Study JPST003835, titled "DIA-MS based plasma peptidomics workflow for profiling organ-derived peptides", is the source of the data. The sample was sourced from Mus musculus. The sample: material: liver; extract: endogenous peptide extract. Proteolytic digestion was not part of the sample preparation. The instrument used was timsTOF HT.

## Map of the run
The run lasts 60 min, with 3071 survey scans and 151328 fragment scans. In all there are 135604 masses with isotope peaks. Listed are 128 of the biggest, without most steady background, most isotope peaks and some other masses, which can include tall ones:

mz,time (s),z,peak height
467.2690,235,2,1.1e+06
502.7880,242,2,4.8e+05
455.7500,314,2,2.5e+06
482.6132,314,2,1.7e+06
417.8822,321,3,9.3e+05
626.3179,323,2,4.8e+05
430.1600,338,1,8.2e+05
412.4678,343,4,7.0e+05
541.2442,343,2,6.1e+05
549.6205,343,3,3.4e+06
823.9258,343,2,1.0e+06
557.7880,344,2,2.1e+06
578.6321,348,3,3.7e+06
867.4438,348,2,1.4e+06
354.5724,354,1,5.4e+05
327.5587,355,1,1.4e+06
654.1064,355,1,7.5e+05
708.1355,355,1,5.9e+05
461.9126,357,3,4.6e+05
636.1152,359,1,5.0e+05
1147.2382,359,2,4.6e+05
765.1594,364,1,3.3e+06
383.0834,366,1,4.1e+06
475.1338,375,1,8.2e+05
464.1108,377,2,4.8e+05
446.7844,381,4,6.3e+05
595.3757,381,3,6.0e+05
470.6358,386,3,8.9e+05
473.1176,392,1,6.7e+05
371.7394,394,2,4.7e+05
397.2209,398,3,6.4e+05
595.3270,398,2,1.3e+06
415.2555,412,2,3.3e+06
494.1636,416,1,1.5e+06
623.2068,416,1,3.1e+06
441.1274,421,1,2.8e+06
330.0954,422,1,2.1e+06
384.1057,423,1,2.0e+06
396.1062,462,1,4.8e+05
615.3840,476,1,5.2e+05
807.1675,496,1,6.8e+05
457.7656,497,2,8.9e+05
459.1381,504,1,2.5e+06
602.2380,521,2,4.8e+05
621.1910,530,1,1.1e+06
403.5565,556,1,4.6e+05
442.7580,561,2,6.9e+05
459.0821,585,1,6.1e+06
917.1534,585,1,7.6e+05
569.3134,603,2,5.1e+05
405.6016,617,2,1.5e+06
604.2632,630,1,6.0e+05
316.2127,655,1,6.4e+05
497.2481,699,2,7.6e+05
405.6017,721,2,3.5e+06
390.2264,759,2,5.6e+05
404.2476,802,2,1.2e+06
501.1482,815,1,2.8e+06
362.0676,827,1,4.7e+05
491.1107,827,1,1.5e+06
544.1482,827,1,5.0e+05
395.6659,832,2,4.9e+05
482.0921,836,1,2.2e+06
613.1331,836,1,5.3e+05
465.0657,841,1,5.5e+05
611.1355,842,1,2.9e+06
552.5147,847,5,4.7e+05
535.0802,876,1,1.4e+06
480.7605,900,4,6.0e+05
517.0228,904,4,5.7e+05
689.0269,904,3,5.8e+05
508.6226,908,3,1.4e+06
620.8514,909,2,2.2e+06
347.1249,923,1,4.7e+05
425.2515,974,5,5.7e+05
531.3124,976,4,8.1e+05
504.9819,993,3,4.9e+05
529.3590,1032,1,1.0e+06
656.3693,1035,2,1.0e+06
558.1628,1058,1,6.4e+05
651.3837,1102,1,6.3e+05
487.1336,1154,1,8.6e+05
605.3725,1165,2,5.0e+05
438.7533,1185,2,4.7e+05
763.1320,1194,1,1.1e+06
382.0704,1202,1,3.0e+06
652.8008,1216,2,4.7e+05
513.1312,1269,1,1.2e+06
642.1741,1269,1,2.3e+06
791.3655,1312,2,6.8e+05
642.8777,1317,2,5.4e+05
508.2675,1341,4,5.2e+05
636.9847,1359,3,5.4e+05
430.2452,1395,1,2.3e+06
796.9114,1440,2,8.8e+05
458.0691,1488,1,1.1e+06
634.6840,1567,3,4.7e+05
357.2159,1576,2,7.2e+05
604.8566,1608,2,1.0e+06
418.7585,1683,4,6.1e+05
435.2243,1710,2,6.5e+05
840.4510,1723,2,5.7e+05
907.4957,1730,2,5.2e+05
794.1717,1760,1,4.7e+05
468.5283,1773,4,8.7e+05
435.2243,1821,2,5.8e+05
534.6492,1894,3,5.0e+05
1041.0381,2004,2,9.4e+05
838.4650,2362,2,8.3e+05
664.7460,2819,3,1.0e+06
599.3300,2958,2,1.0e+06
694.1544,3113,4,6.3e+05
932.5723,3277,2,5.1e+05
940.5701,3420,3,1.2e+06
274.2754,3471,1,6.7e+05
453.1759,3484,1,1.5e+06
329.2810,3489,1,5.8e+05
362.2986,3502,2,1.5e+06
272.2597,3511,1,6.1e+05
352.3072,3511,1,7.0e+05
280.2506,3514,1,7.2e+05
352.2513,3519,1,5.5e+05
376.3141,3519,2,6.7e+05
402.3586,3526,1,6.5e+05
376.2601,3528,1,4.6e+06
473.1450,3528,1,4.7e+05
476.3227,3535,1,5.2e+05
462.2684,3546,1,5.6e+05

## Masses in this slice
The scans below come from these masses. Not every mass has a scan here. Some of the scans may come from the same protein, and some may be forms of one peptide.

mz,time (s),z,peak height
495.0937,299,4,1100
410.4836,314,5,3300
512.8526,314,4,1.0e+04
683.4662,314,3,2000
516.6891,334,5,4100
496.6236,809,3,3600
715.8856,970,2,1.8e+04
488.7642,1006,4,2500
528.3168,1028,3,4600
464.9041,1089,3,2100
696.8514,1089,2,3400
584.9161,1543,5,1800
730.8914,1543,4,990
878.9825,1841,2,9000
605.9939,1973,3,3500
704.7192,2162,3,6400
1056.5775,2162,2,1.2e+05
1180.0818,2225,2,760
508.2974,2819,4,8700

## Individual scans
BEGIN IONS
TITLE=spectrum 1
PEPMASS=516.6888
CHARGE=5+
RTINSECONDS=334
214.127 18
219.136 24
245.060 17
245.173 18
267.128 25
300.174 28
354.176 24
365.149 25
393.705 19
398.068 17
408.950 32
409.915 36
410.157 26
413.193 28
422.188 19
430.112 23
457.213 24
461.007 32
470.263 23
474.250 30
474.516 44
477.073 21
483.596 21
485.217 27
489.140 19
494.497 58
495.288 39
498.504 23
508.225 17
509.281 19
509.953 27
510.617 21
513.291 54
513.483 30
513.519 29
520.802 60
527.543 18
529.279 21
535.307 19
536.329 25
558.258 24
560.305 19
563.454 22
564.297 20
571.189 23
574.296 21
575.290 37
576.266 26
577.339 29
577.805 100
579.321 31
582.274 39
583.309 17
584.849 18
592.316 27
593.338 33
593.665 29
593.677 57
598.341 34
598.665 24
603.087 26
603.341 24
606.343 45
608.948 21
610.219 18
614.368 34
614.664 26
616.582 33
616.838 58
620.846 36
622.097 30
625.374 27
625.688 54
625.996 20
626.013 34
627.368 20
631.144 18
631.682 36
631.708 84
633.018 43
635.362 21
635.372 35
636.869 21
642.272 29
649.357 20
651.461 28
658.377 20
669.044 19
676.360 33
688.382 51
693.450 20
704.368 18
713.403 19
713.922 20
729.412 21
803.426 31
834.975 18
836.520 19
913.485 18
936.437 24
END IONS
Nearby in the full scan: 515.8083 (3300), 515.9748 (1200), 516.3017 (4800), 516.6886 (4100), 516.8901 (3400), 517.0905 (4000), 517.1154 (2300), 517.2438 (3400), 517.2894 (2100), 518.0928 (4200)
Proposed peptides:
  VAKQRIRMANEKHSKNITQRGN | 90%
Source protein: Stress-associated endoplasmic reticulum protein 1 (Serp1, Q9Z1W5) (or a close relative)
Assigned peaks: 457.213 y4-NH3 | 474.250 y4 | 509.281 y9++ | 513.291 p-NH3^5 | 558.258 y5-NH3 | 575.290 y5 | 577.805 y10++ | 584.849 b10++ | 593.338 b15+++ | 593.677 b15+++ isotope | 649.357 b11++ | 669.044 b17+++ | 688.382 y6 | 713.403 b12++ | 913.485 y8-NH3

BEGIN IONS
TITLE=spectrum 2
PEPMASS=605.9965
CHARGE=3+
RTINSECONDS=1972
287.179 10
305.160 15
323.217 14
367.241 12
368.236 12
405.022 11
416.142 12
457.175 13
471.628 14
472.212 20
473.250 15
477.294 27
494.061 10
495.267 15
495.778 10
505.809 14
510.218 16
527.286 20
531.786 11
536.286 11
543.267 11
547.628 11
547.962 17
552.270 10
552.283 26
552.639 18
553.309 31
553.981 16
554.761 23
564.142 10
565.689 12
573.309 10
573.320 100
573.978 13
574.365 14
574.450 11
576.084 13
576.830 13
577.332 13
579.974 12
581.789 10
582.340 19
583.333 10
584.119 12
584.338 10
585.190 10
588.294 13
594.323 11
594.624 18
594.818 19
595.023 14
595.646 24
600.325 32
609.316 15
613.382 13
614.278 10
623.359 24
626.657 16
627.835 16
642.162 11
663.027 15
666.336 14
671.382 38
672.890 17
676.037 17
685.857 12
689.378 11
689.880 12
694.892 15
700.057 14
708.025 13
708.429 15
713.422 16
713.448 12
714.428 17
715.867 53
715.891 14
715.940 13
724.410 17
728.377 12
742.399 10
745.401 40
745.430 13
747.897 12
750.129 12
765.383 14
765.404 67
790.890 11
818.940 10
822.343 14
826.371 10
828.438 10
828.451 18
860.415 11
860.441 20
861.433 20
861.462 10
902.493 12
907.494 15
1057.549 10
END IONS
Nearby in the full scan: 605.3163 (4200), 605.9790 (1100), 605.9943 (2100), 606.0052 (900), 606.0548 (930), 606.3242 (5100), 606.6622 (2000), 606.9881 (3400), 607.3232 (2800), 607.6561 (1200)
Proposed peptides:
  GTKVVLDDKDYFLFR | 99%
Source protein: 10 kDa heat shock protein, mitochondrial (Hspe1, Q64433)
Assigned peaks: 305.160 y2-NH3 | 368.236 b4-H2O | 527.286 b10-H2O++ | 536.286 b10++ | 543.267 y8-H2O++ | 552.283 y8++ | 582.340 y4 | 600.325 p-NH3+++ | 609.316 b11-NH3++ | 666.336 y10++ | 713.422 b7 | 715.867 y11++ | 728.377 y5-NH3 | 745.401 y5 | 747.897 b13++ | 765.404 y12++ | 828.451 b8 | 860.441 y6

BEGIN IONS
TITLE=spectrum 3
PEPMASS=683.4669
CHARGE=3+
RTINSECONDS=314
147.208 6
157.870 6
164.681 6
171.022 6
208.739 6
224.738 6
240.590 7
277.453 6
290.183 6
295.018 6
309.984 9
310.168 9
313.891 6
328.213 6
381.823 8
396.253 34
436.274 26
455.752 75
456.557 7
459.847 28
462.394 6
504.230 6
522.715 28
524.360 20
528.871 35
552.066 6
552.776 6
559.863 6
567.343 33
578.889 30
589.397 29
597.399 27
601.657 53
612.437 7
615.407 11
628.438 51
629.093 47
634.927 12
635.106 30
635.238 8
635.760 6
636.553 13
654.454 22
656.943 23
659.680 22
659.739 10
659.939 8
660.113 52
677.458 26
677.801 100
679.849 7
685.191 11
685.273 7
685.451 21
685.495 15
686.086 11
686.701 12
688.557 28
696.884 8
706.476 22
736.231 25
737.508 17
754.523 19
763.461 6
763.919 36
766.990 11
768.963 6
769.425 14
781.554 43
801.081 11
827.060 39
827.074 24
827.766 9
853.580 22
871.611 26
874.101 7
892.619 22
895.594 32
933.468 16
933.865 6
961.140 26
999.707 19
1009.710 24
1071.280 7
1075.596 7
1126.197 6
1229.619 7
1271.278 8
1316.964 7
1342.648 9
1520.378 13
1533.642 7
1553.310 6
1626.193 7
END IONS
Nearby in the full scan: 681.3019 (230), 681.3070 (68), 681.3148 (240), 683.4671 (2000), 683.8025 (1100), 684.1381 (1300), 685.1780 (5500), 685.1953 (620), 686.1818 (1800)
Proposed peptides:
  APVKKLVAKGGKKKKQVLK | 90%
Source protein: Large ribosomal subunit protein eL22 (Rpl22, P67984)
Assigned peaks: 524.360 b5 | 528.871 y9++ | 589.397 b12++ | 615.407 y5 | 656.943 y12++ | 677.458 p-H2O+++ | 677.801 p-NH3+++ | 706.476 y13++ | 827.060 y15++ | 871.611 y7 | 999.707 y8

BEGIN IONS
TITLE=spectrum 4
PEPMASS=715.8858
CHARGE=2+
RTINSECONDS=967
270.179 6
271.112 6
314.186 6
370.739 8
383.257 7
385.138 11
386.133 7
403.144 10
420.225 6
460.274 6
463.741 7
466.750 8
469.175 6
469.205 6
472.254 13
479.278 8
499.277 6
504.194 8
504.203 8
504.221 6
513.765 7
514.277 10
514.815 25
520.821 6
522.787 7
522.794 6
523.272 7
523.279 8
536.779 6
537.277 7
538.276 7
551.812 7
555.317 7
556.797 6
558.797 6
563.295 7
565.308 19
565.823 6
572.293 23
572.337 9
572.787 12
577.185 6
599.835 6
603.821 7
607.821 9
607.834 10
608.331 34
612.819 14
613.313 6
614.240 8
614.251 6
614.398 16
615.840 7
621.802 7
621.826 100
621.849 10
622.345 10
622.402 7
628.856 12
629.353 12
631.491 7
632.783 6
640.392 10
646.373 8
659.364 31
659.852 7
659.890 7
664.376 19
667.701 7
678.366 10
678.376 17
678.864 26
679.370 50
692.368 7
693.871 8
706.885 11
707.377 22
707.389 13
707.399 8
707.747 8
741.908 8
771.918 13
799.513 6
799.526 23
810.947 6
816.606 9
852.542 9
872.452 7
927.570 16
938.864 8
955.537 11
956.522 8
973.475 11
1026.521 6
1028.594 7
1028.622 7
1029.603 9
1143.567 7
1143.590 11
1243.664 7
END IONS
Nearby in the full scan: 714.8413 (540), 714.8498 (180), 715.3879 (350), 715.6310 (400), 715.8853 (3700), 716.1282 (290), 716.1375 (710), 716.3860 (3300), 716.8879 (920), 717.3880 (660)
Proposed peptides:
  [Acetyl]-ASSDTQGKRVAVIG | 99%
Source protein: Kynurenine 3-monooxygenase (Kmo, Q91WN4)
Assigned peaks: 270.179 y3-H2O | 385.138 b4-H2O | 403.144 b4 | 504.194 b5 | 514.815 y10++ | 536.779 b10++ | 537.277 b10++ isotope | 563.295 b11-H2O++ | 572.293 b11++ | 572.337 y11++ | 612.819 b12-H2O++ | 613.313 b12-NH3++ | 614.240 b6-H2O | 614.398 y6 | 615.840 y12++ | 621.826 b12++ | 659.364 y13++ | 678.366 b13++ | 706.885 p-H2O++ | 707.377 p-NH3++ | 707.389 p-H2O++ isotope | 799.513 y8 | 927.570 y9 | 973.475 b9 | 1028.622 y10 | 1143.567 b11

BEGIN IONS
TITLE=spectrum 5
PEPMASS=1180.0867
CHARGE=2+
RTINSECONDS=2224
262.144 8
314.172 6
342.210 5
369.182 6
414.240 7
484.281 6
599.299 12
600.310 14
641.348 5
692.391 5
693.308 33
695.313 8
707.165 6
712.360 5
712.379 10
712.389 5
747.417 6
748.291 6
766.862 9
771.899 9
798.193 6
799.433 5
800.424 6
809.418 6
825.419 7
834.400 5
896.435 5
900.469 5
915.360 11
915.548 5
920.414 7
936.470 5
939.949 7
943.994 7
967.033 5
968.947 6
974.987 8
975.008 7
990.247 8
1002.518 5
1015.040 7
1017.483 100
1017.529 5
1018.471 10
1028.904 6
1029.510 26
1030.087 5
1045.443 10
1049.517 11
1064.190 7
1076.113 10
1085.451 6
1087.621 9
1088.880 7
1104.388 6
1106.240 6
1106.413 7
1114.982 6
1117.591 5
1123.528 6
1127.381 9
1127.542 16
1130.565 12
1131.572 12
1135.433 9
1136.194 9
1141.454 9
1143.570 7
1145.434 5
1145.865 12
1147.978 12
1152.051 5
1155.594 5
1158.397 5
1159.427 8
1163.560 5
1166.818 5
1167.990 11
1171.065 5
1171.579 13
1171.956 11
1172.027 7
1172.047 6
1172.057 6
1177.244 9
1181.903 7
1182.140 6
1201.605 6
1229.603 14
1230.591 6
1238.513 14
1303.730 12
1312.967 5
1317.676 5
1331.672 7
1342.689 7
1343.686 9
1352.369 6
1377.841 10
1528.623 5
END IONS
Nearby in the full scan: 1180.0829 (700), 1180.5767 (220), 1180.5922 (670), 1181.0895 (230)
Proposed peptides:
  AIEVADISTEEALPNLSNTEKD | 99%
Source protein: Interferon, alpha-inducible protein 27 (Ifi27, Q8C6G0)
Assigned peaks: 262.144 y2 | 314.172 b3 | 484.281 b5 | 599.299 b6 | 693.308 y6 | 712.389 b7 | 799.433 b8 | 900.469 b9 | 920.414 y8 | 1017.483 y9 | 1029.510 b10 | 1130.565 y10 | 1131.572 y10 isotope | 1171.065 p-H2O++ | 1171.579 p-NH3++ | 1201.605 y11 | 1229.603 b12 | 1342.689 b13 | 1343.686 b13 isotope

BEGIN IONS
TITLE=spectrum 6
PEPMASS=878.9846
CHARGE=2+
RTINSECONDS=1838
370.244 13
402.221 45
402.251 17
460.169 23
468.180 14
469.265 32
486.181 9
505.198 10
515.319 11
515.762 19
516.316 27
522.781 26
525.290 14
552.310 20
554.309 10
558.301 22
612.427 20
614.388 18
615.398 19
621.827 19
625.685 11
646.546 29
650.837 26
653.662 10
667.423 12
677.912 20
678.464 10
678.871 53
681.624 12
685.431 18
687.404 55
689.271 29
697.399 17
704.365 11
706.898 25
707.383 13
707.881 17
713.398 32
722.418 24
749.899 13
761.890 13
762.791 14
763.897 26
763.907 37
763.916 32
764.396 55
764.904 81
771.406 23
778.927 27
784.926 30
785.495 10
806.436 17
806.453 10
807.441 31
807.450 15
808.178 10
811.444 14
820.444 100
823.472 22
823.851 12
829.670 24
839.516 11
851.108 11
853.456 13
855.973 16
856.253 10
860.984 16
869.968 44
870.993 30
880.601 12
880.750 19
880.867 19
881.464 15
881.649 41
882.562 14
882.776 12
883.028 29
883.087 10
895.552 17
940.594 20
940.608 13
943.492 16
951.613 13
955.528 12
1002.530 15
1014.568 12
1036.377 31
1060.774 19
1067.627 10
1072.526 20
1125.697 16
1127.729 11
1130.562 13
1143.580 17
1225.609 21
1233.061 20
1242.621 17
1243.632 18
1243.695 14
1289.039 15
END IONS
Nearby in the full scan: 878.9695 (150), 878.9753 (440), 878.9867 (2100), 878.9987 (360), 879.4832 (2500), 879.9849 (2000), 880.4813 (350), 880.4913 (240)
Compared with scan 4, the neutral mass is about 326.20 Da heavier. Shared peaks include scan 4's b11 and b12++. Moved by the same mass, divided by the ion's charge: scan 4's y6 to 940.594 (y10 here), y8 to 1125.697 (y12 here), y10++ to 677.912 (y14++ here), y12++ to 778.927 (y16++ here).
Proposed peptides:
  [Acetyl]-ASSDTQGKRVAVIGGGLV | 99%
Source protein: Kynurenine 3-monooxygenase (Kmo, Q91WN4)
Assigned peaks: 486.181 b5-H2O | 515.319 y6 | 614.388 y7 | 621.827 b12++ | 677.912 y14++ | 685.431 y8 | 689.271 b7 | 763.897 b16++ | 778.927 y16++ | 811.444 b17-H2O++ | 820.444 b17++ | 869.968 p-H2O++ | 940.594 y10 | 1072.526 b10 | 1125.697 y12 | 1143.580 b11 | 1225.609 b12-NH3 | 1242.621 b12 | 1243.632 b12 isotope

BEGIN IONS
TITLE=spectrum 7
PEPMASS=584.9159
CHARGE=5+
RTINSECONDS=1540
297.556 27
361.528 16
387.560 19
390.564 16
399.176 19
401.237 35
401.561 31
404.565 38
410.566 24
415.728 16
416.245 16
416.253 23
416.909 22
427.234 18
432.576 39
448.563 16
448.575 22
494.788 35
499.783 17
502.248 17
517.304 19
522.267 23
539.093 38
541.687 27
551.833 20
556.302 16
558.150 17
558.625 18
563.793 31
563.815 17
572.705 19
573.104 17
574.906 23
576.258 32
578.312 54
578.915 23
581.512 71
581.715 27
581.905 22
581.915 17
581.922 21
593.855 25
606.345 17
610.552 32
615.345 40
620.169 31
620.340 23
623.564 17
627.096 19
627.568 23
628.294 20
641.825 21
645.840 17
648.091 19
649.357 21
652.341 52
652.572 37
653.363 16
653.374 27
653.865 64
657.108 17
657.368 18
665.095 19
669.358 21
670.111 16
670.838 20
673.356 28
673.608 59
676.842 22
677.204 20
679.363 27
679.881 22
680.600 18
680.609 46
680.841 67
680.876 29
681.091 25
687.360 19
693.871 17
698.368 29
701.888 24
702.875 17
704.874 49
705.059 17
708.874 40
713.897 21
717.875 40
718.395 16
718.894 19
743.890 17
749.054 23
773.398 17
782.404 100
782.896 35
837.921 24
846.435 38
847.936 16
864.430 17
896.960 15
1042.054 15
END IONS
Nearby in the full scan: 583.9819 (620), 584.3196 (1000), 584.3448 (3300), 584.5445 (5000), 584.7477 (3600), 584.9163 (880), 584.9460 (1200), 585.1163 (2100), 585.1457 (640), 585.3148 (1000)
Proposed peptides:
  LSREMRKNLTQEEMQRMSTRVLLA | 90%
Source protein: Eukaryotic translation initiation factor 3 subunit A (Eif3a, P23116)
Assigned peaks: 410.566 b10+++ | 556.302 b9-NH3++ | 581.512 p-NH3^5 | 581.715 p-NH3^5 isotope | 581.915 p-NH3^5 2nd isotope | 606.345 b10-H2O++ | 615.345 b10++ | 653.363 y11++ | 679.363 b11++ | 708.874 y12-H2O++ | 717.875 y12++ | 743.890 b12++ | 773.398 b6 | 782.404 y13++ | 837.921 y14-NH3++ | 846.435 y14++ | 896.960 y15++

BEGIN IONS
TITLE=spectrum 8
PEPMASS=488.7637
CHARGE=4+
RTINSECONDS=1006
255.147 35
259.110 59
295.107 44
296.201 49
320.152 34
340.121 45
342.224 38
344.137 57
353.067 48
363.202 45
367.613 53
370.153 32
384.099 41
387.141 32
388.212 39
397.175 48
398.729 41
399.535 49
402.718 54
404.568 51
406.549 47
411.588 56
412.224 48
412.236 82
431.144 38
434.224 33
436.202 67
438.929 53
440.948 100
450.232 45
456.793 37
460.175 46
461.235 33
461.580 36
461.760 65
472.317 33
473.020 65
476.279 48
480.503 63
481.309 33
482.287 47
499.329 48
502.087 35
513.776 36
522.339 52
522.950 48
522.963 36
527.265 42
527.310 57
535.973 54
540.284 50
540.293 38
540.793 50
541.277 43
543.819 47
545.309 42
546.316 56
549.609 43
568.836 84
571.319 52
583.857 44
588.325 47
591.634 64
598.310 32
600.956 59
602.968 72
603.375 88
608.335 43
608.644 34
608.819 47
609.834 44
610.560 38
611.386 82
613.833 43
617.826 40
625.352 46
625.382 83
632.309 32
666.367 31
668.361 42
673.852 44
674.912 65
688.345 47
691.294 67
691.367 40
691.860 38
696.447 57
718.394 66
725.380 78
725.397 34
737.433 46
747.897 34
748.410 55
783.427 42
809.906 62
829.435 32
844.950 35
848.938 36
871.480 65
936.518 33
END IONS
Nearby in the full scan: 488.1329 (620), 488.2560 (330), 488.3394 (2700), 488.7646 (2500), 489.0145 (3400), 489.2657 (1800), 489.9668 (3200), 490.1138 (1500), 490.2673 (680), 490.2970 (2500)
Proposed peptides:
  KSGNALFHASTLHRLYH | 99%
Source protein: Eukaryotic translation initiation factor 3 subunit A (Eif3a, P23116)
Assigned peaks: 255.147 b3-H2O | 363.202 y5++ | 412.224 y10+++ | 461.235 y11+++ | 513.776 y8++ | 540.293 y9-H2O++ | 540.793 y9-NH3++ | 545.309 b15+++ | 571.319 b6 | 588.325 y4 | 608.644 y16+++ | 608.819 y10-H2O++ | 617.826 y10++ | 673.852 b13-H2O++ | 691.367 y11++ | 718.394 b7 | 725.380 y5 | 747.897 y12++ | 783.427 y13++

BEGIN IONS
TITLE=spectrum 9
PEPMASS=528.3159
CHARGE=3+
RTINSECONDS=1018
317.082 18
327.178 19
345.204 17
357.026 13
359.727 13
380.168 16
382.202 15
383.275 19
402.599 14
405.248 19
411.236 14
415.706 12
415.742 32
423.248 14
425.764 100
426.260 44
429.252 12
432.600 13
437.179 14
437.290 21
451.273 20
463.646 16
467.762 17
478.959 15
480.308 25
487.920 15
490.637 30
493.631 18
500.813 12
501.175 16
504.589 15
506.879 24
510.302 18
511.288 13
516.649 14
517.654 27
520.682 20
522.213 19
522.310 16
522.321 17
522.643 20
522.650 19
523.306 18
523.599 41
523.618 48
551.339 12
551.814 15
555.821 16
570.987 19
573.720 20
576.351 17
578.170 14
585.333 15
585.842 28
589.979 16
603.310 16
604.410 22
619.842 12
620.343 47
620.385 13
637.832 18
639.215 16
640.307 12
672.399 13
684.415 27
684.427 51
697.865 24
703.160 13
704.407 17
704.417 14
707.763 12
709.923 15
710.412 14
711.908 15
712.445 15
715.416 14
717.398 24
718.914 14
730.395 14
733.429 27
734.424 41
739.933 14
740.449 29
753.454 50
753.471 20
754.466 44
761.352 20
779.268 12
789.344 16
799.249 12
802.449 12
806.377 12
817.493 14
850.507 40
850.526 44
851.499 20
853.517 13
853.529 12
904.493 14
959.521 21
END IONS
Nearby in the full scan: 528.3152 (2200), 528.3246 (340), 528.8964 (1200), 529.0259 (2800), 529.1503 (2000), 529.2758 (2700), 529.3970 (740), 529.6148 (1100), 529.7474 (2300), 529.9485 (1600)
Proposed peptides:
  NTYKLLPPKNPAVK | 90%
Source protein: Copine-3 (Cpne3, Q8BT60)
Assigned peaks: 405.248 int. YKL | 411.236 int. KNPA | 415.742 b7++ | 425.764 y8++ | 511.288 y5-NH3 | 522.310 p-H2O+++ | 522.643 p-NH3+++ | 585.333 b10++ | 603.310 b5-NH3 | 620.343 b5 | 684.427 y12++ | 709.923 b13-H2O++ | 710.412 b13-NH3++ | 715.416 b6-H2O | 718.914 b13++ | 733.429 b6 | 753.454 y7 | 850.507 y8

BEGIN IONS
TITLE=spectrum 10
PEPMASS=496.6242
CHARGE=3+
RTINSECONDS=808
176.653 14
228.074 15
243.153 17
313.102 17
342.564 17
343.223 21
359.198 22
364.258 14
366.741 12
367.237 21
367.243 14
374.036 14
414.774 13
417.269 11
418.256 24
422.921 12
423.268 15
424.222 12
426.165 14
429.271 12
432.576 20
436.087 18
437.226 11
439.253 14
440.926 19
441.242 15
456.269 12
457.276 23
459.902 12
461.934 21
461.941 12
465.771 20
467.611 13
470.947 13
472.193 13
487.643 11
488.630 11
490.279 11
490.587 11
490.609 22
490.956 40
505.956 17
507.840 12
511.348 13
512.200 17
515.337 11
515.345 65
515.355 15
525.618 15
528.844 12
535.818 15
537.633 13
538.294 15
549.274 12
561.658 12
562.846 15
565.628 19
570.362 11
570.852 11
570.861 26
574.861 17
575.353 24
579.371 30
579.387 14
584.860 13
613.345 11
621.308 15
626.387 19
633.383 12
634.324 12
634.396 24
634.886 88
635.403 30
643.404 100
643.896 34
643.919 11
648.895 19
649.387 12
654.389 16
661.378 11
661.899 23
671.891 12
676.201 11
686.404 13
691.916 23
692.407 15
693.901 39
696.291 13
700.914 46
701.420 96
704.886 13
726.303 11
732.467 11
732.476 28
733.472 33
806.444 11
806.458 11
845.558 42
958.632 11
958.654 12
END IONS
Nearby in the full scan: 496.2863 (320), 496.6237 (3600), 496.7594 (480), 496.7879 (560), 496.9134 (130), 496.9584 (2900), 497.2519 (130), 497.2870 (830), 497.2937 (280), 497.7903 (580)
Proposed peptides:
  SDQQALLSKRLKT | 99%
Source protein: Ethanolamine-phosphate phospho-lyase (Etnppl, Q8BWU8)
Assigned peaks: 366.741 y6++ | 414.774 y7-NH3++ | 429.271 y11+++ | 467.611 y12+++ | 490.956 p-NH3+++ | 515.345 y9++ | 570.362 y10-H2O++ | 570.861 y10-NH3++ | 579.371 y10++ | 634.396 y11-H2O++ | 634.886 y11-NH3++ | 643.404 y11++ | 691.916 y12-H2O++ | 692.407 y12-NH3++ | 700.914 y12++ | 732.476 y6 | 845.558 y7 | 958.632 y8

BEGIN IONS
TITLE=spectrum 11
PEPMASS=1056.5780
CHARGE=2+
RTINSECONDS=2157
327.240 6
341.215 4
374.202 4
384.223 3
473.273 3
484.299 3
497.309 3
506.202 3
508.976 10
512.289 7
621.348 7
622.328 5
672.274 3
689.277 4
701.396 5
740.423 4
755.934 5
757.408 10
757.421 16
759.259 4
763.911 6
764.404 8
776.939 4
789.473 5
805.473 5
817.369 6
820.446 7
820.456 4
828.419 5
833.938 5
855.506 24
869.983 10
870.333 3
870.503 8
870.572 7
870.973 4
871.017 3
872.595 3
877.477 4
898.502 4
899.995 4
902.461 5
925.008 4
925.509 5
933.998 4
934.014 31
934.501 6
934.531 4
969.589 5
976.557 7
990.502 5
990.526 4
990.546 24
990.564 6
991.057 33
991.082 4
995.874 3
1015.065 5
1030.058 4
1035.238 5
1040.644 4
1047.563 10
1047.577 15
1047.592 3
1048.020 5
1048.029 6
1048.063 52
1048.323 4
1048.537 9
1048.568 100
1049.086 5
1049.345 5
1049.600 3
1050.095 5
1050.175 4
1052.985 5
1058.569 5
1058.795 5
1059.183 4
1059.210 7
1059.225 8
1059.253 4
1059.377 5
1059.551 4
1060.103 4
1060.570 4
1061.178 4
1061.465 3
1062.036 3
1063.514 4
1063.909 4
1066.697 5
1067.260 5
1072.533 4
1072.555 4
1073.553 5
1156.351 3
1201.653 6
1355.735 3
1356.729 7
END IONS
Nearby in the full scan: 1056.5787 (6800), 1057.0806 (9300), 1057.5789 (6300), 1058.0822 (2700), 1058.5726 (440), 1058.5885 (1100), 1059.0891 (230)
Relative to scan 6, this peptide measures about 355.19 Da heavier. The peaks in common include scan 6's b7, b10, b16++ and b17++. Shifted by that mass, divided by the ion's charge: that scan's y6 to 870.503 (y10 here), y7 to 969.589 (y11 here), y14++ to 855.506 (y18++ here).
Proposed peptides:
  [Acetyl]-ASSDTQGKRVAVIGGGLVGALN | 99%
Source protein: Kynurenine 3-monooxygenase (Kmo, Q91WN4)
Assigned peaks: 374.202 y4 | 473.273 y5 | 689.277 b7 | 757.421 y9 | 763.911 b16++ | 817.369 b8 | 820.446 b17++ | 855.506 y18++ | 869.983 b18++ | 870.503 y10 | 898.502 b19++ | 925.008 b20-H2O++ | 925.509 b20-NH3++ | 933.998 b20++ | 934.501 b20++ isotope | 969.589 y11 | 990.546 b21++ | 991.057 y21-H2O++ | 1047.563 p-H2O++ | 1048.063 p-NH3++ | 1048.568 p-NH3++ isotope | 1072.533 b10 | 1355.735 b13

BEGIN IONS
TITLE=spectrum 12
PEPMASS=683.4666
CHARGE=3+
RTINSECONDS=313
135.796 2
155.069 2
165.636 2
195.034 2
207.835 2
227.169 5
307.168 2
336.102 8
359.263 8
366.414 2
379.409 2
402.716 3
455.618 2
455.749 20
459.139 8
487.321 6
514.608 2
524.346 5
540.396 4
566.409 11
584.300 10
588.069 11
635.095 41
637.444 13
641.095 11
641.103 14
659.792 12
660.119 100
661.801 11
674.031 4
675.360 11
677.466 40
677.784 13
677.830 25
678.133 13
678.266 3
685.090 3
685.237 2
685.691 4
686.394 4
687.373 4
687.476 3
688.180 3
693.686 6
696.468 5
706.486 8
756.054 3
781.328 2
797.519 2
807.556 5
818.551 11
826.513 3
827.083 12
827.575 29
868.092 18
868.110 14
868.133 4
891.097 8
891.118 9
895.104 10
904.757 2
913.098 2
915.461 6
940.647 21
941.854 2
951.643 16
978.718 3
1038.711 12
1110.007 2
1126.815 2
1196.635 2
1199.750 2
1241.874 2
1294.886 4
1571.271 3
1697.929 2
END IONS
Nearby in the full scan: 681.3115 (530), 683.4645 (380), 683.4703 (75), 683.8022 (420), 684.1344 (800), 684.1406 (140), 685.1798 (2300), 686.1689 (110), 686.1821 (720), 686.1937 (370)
Proposed peptides:
  APVKKLVAKGGKKKKQVLK | 99%
Source protein: Large ribosomal subunit protein eL22 (Rpl22, P67984)
Assigned peaks: 359.263 y3 | 487.321 y4 | 524.346 b5 | 566.409 int. PVKKL | 637.444 b6 | 659.792 y18+++ | 677.466 p-H2O+++ | 677.784 p-NH3+++ | 706.486 y13++ | 807.556 b8 | 818.551 y15-NH3++ | 827.083 y15++ | 891.118 y16++ | 895.104 b17++ | 940.647 y17++ | 951.643 b18++

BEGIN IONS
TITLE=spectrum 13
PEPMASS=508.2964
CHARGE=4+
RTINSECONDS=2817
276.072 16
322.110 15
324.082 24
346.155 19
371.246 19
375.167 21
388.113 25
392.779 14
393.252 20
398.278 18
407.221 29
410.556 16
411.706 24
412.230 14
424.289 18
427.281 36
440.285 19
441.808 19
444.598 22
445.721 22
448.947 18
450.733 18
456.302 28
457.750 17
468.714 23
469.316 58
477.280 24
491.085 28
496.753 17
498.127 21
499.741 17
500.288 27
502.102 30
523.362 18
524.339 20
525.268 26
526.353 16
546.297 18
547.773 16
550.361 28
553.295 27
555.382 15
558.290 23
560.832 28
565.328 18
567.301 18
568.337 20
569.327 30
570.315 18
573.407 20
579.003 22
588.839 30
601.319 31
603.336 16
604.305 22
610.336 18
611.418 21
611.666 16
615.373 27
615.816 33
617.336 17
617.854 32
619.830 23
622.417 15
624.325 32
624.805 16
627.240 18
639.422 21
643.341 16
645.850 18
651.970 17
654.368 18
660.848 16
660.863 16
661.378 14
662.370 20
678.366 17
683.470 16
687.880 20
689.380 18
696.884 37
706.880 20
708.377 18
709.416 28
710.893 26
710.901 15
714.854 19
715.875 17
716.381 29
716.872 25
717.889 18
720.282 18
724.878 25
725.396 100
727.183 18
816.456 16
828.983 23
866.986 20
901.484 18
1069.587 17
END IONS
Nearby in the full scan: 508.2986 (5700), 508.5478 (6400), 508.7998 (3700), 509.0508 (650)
Proposed peptides: unidentified

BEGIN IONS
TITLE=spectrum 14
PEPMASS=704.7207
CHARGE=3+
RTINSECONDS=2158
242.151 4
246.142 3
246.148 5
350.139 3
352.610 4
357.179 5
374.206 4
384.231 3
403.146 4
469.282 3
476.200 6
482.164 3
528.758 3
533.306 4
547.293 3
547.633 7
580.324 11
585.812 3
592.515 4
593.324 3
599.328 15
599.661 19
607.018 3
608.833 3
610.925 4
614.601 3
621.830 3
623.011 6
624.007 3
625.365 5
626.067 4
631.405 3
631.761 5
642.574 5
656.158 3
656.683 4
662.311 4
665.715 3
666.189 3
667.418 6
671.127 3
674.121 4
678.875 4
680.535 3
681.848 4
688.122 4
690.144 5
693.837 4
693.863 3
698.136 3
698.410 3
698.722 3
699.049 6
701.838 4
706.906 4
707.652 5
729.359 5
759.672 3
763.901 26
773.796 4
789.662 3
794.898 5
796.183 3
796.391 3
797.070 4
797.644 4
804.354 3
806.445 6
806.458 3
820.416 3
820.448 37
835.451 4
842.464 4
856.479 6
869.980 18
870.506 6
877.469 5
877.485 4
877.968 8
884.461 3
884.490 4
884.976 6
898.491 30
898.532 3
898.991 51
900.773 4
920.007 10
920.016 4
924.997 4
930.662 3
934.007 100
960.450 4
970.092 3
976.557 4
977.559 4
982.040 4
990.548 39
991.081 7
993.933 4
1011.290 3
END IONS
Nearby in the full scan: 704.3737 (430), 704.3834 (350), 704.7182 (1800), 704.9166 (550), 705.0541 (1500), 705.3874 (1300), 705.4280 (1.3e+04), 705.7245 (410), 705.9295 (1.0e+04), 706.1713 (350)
The same neutral mass as scan 11, at another charge and at about the same time. Shared peaks include that scan's b16++, b17++, b18++, b19++, b20++, b21++, y4 and y10.
Proposed peptides:
  [Acetyl]-ASSDTQGKRVAVIGGGLVGALN | 90%
Source protein: Kynurenine 3-monooxygenase (Kmo, Q91WN4)
Assigned peaks: 242.151 int. GAL | 246.148 y2 | 357.179 y4-NH3 | 374.206 y4 | 403.146 b4 | 621.830 b12++ | 698.722 p-H2O+++ | 699.049 p-NH3+++ | 763.901 b16++ | 820.448 b17++ | 869.980 b18++ | 870.506 y10 | 898.491 b19++ | 898.991 b19++ isotope | 924.997 b20-H2O++ | 934.007 b20++ | 982.040 b21-NH3++ | 990.548 b21++

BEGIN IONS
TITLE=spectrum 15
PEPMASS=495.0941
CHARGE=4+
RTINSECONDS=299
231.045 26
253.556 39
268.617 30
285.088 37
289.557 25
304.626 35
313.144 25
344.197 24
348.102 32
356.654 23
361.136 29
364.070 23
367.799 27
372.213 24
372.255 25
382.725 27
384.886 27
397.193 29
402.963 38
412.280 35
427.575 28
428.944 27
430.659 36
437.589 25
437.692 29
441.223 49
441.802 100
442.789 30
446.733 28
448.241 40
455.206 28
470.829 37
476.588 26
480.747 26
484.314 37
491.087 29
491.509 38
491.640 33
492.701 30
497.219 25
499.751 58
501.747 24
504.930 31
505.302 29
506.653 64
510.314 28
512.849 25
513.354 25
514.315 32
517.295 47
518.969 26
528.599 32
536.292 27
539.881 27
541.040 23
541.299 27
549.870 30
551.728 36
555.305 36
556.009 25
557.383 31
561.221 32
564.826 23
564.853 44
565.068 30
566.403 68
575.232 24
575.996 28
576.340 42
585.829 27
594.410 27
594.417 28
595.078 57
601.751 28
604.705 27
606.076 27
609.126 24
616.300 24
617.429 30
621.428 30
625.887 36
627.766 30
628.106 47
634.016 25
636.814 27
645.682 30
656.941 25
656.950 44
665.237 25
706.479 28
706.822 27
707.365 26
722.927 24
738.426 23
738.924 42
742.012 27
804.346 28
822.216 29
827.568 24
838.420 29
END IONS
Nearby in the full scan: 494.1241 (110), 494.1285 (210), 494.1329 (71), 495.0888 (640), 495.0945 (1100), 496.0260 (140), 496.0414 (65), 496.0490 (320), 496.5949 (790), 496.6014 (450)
Proposed peptides:
  PVKKLVAKGGKKKKQVLK | 90%
Source protein: Large ribosomal subunit protein eL22 (Rpl22, P67984)
Assigned peaks: 372.255 y6++ | 412.280 b12+++ | 470.829 y17++++ | 557.383 y10++ | 566.403 b5 | 594.410 y16+++ | 621.428 y11++ | 656.941 y12++ | 706.479 y13++

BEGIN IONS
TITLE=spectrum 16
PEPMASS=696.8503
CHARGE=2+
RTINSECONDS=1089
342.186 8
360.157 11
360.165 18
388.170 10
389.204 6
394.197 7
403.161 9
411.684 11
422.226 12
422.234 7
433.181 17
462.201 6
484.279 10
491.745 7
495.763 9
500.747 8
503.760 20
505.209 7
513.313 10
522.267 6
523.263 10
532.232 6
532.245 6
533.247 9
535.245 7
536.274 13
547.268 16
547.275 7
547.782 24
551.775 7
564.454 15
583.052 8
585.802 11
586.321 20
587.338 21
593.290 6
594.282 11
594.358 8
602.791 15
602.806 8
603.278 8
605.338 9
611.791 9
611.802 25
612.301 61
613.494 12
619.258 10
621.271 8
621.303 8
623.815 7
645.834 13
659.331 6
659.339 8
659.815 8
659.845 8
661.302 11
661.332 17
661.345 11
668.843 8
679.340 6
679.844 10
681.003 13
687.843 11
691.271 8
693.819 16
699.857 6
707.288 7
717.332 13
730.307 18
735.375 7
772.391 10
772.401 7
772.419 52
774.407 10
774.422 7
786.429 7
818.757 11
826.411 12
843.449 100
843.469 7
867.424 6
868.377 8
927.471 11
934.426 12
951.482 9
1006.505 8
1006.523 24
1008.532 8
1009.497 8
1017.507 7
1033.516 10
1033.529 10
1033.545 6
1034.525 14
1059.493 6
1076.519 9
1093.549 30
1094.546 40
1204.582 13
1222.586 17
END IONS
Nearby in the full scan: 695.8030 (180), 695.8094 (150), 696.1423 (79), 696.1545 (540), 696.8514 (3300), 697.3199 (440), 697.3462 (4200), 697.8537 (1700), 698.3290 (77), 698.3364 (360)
Proposed peptides:
  AVESYANAKVHFG | 99%
Source protein: Kynurenine 3-monooxygenase (Kmo, Q91WN4)
Assigned peaks: 360.165 y3 | 422.226 y8++ | 503.760 y9++ | 532.245 b5-H2O | 547.275 y10++ | 585.802 b11++ | 587.338 y5 | 602.791 y11-H2O++ | 603.278 b6-H2O | 611.791 y11++ | 659.331 b12++ | 661.332 y12++ | 687.843 p-H2O++ | 717.332 b7-H2O | 772.419 y7 | 826.411 y8-NH3 | 843.449 y8 | 1006.505 y9 | 1033.529 b10 | 1076.519 y10-NH3 | 1093.549 y10 | 1094.546 y10 isotope | 1204.582 y11-H2O | 1222.586 y11

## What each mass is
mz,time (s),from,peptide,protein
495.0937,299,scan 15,PVKKLVAKGGKKKKQVLK,Rpl22
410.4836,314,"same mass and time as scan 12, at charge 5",APVKKLVAKGGKKKKQVLK,Rpl22
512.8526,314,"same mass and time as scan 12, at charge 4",APVKKLVAKGGKKKKQVLK,Rpl22
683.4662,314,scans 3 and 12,APVKKLVAKGGKKKKQVLK,Rpl22
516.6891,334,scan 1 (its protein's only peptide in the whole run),VAKQRIRMANEKHSKNITQRGN,Serp1 (or a close relative) (rests on one peptide)
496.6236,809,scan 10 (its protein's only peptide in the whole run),SDQQALLSKRLKT,Etnppl (rests on one peptide)
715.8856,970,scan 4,[Acetyl]-ASSDTQGKRVAVIG,Kmo
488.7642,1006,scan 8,KSGNALFHASTLHRLYH,Eif3a
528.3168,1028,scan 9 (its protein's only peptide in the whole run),NTYKLLPPKNPAVK,Cpne3 (rests on one peptide)
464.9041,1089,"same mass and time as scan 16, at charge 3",AVESYANAKVHFG,Kmo
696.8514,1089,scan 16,AVESYANAKVHFG,Kmo
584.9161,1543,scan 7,LSREMRKNLTQEEMQRMSTRVLLA,Eif3a
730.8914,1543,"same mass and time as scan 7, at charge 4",LSREMRKNLTQEEMQRMSTRVLLA,Eif3a
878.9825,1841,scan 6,[Acetyl]-ASSDTQGKRVAVIGGGLV,Kmo
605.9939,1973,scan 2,GTKVVLDDKDYFLFR,Hspe1
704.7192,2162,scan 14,[Acetyl]-ASSDTQGKRVAVIGGGLVGALN,Kmo
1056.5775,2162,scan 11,[Acetyl]-ASSDTQGKRVAVIGGGLVGALN,Kmo
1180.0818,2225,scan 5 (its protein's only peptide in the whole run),AIEVADISTEEALPNLSNTEKD,Ifi27 (rests on one peptide)
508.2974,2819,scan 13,unknown,-

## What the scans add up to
- Scans 3, 12 and 15: 2 peptides of Large ribosomal subunit protein eL22 (Rpl22, P67984). These scans cover residues 2-20 of its 128 residues.
- Scans 4, 6, 11, 14 and 16: 4 peptides of Kynurenine 3-monooxygenase (Kmo, Q91WN4). These scans cover residues 2-23 and 121-133 of its 479 residues.
- Scans 7 and 8: 2 peptides of Eukaryotic translation initiation factor 3 subunit A (Eif3a, P23116). These scans cover residues 285-325 of its 1344 residues.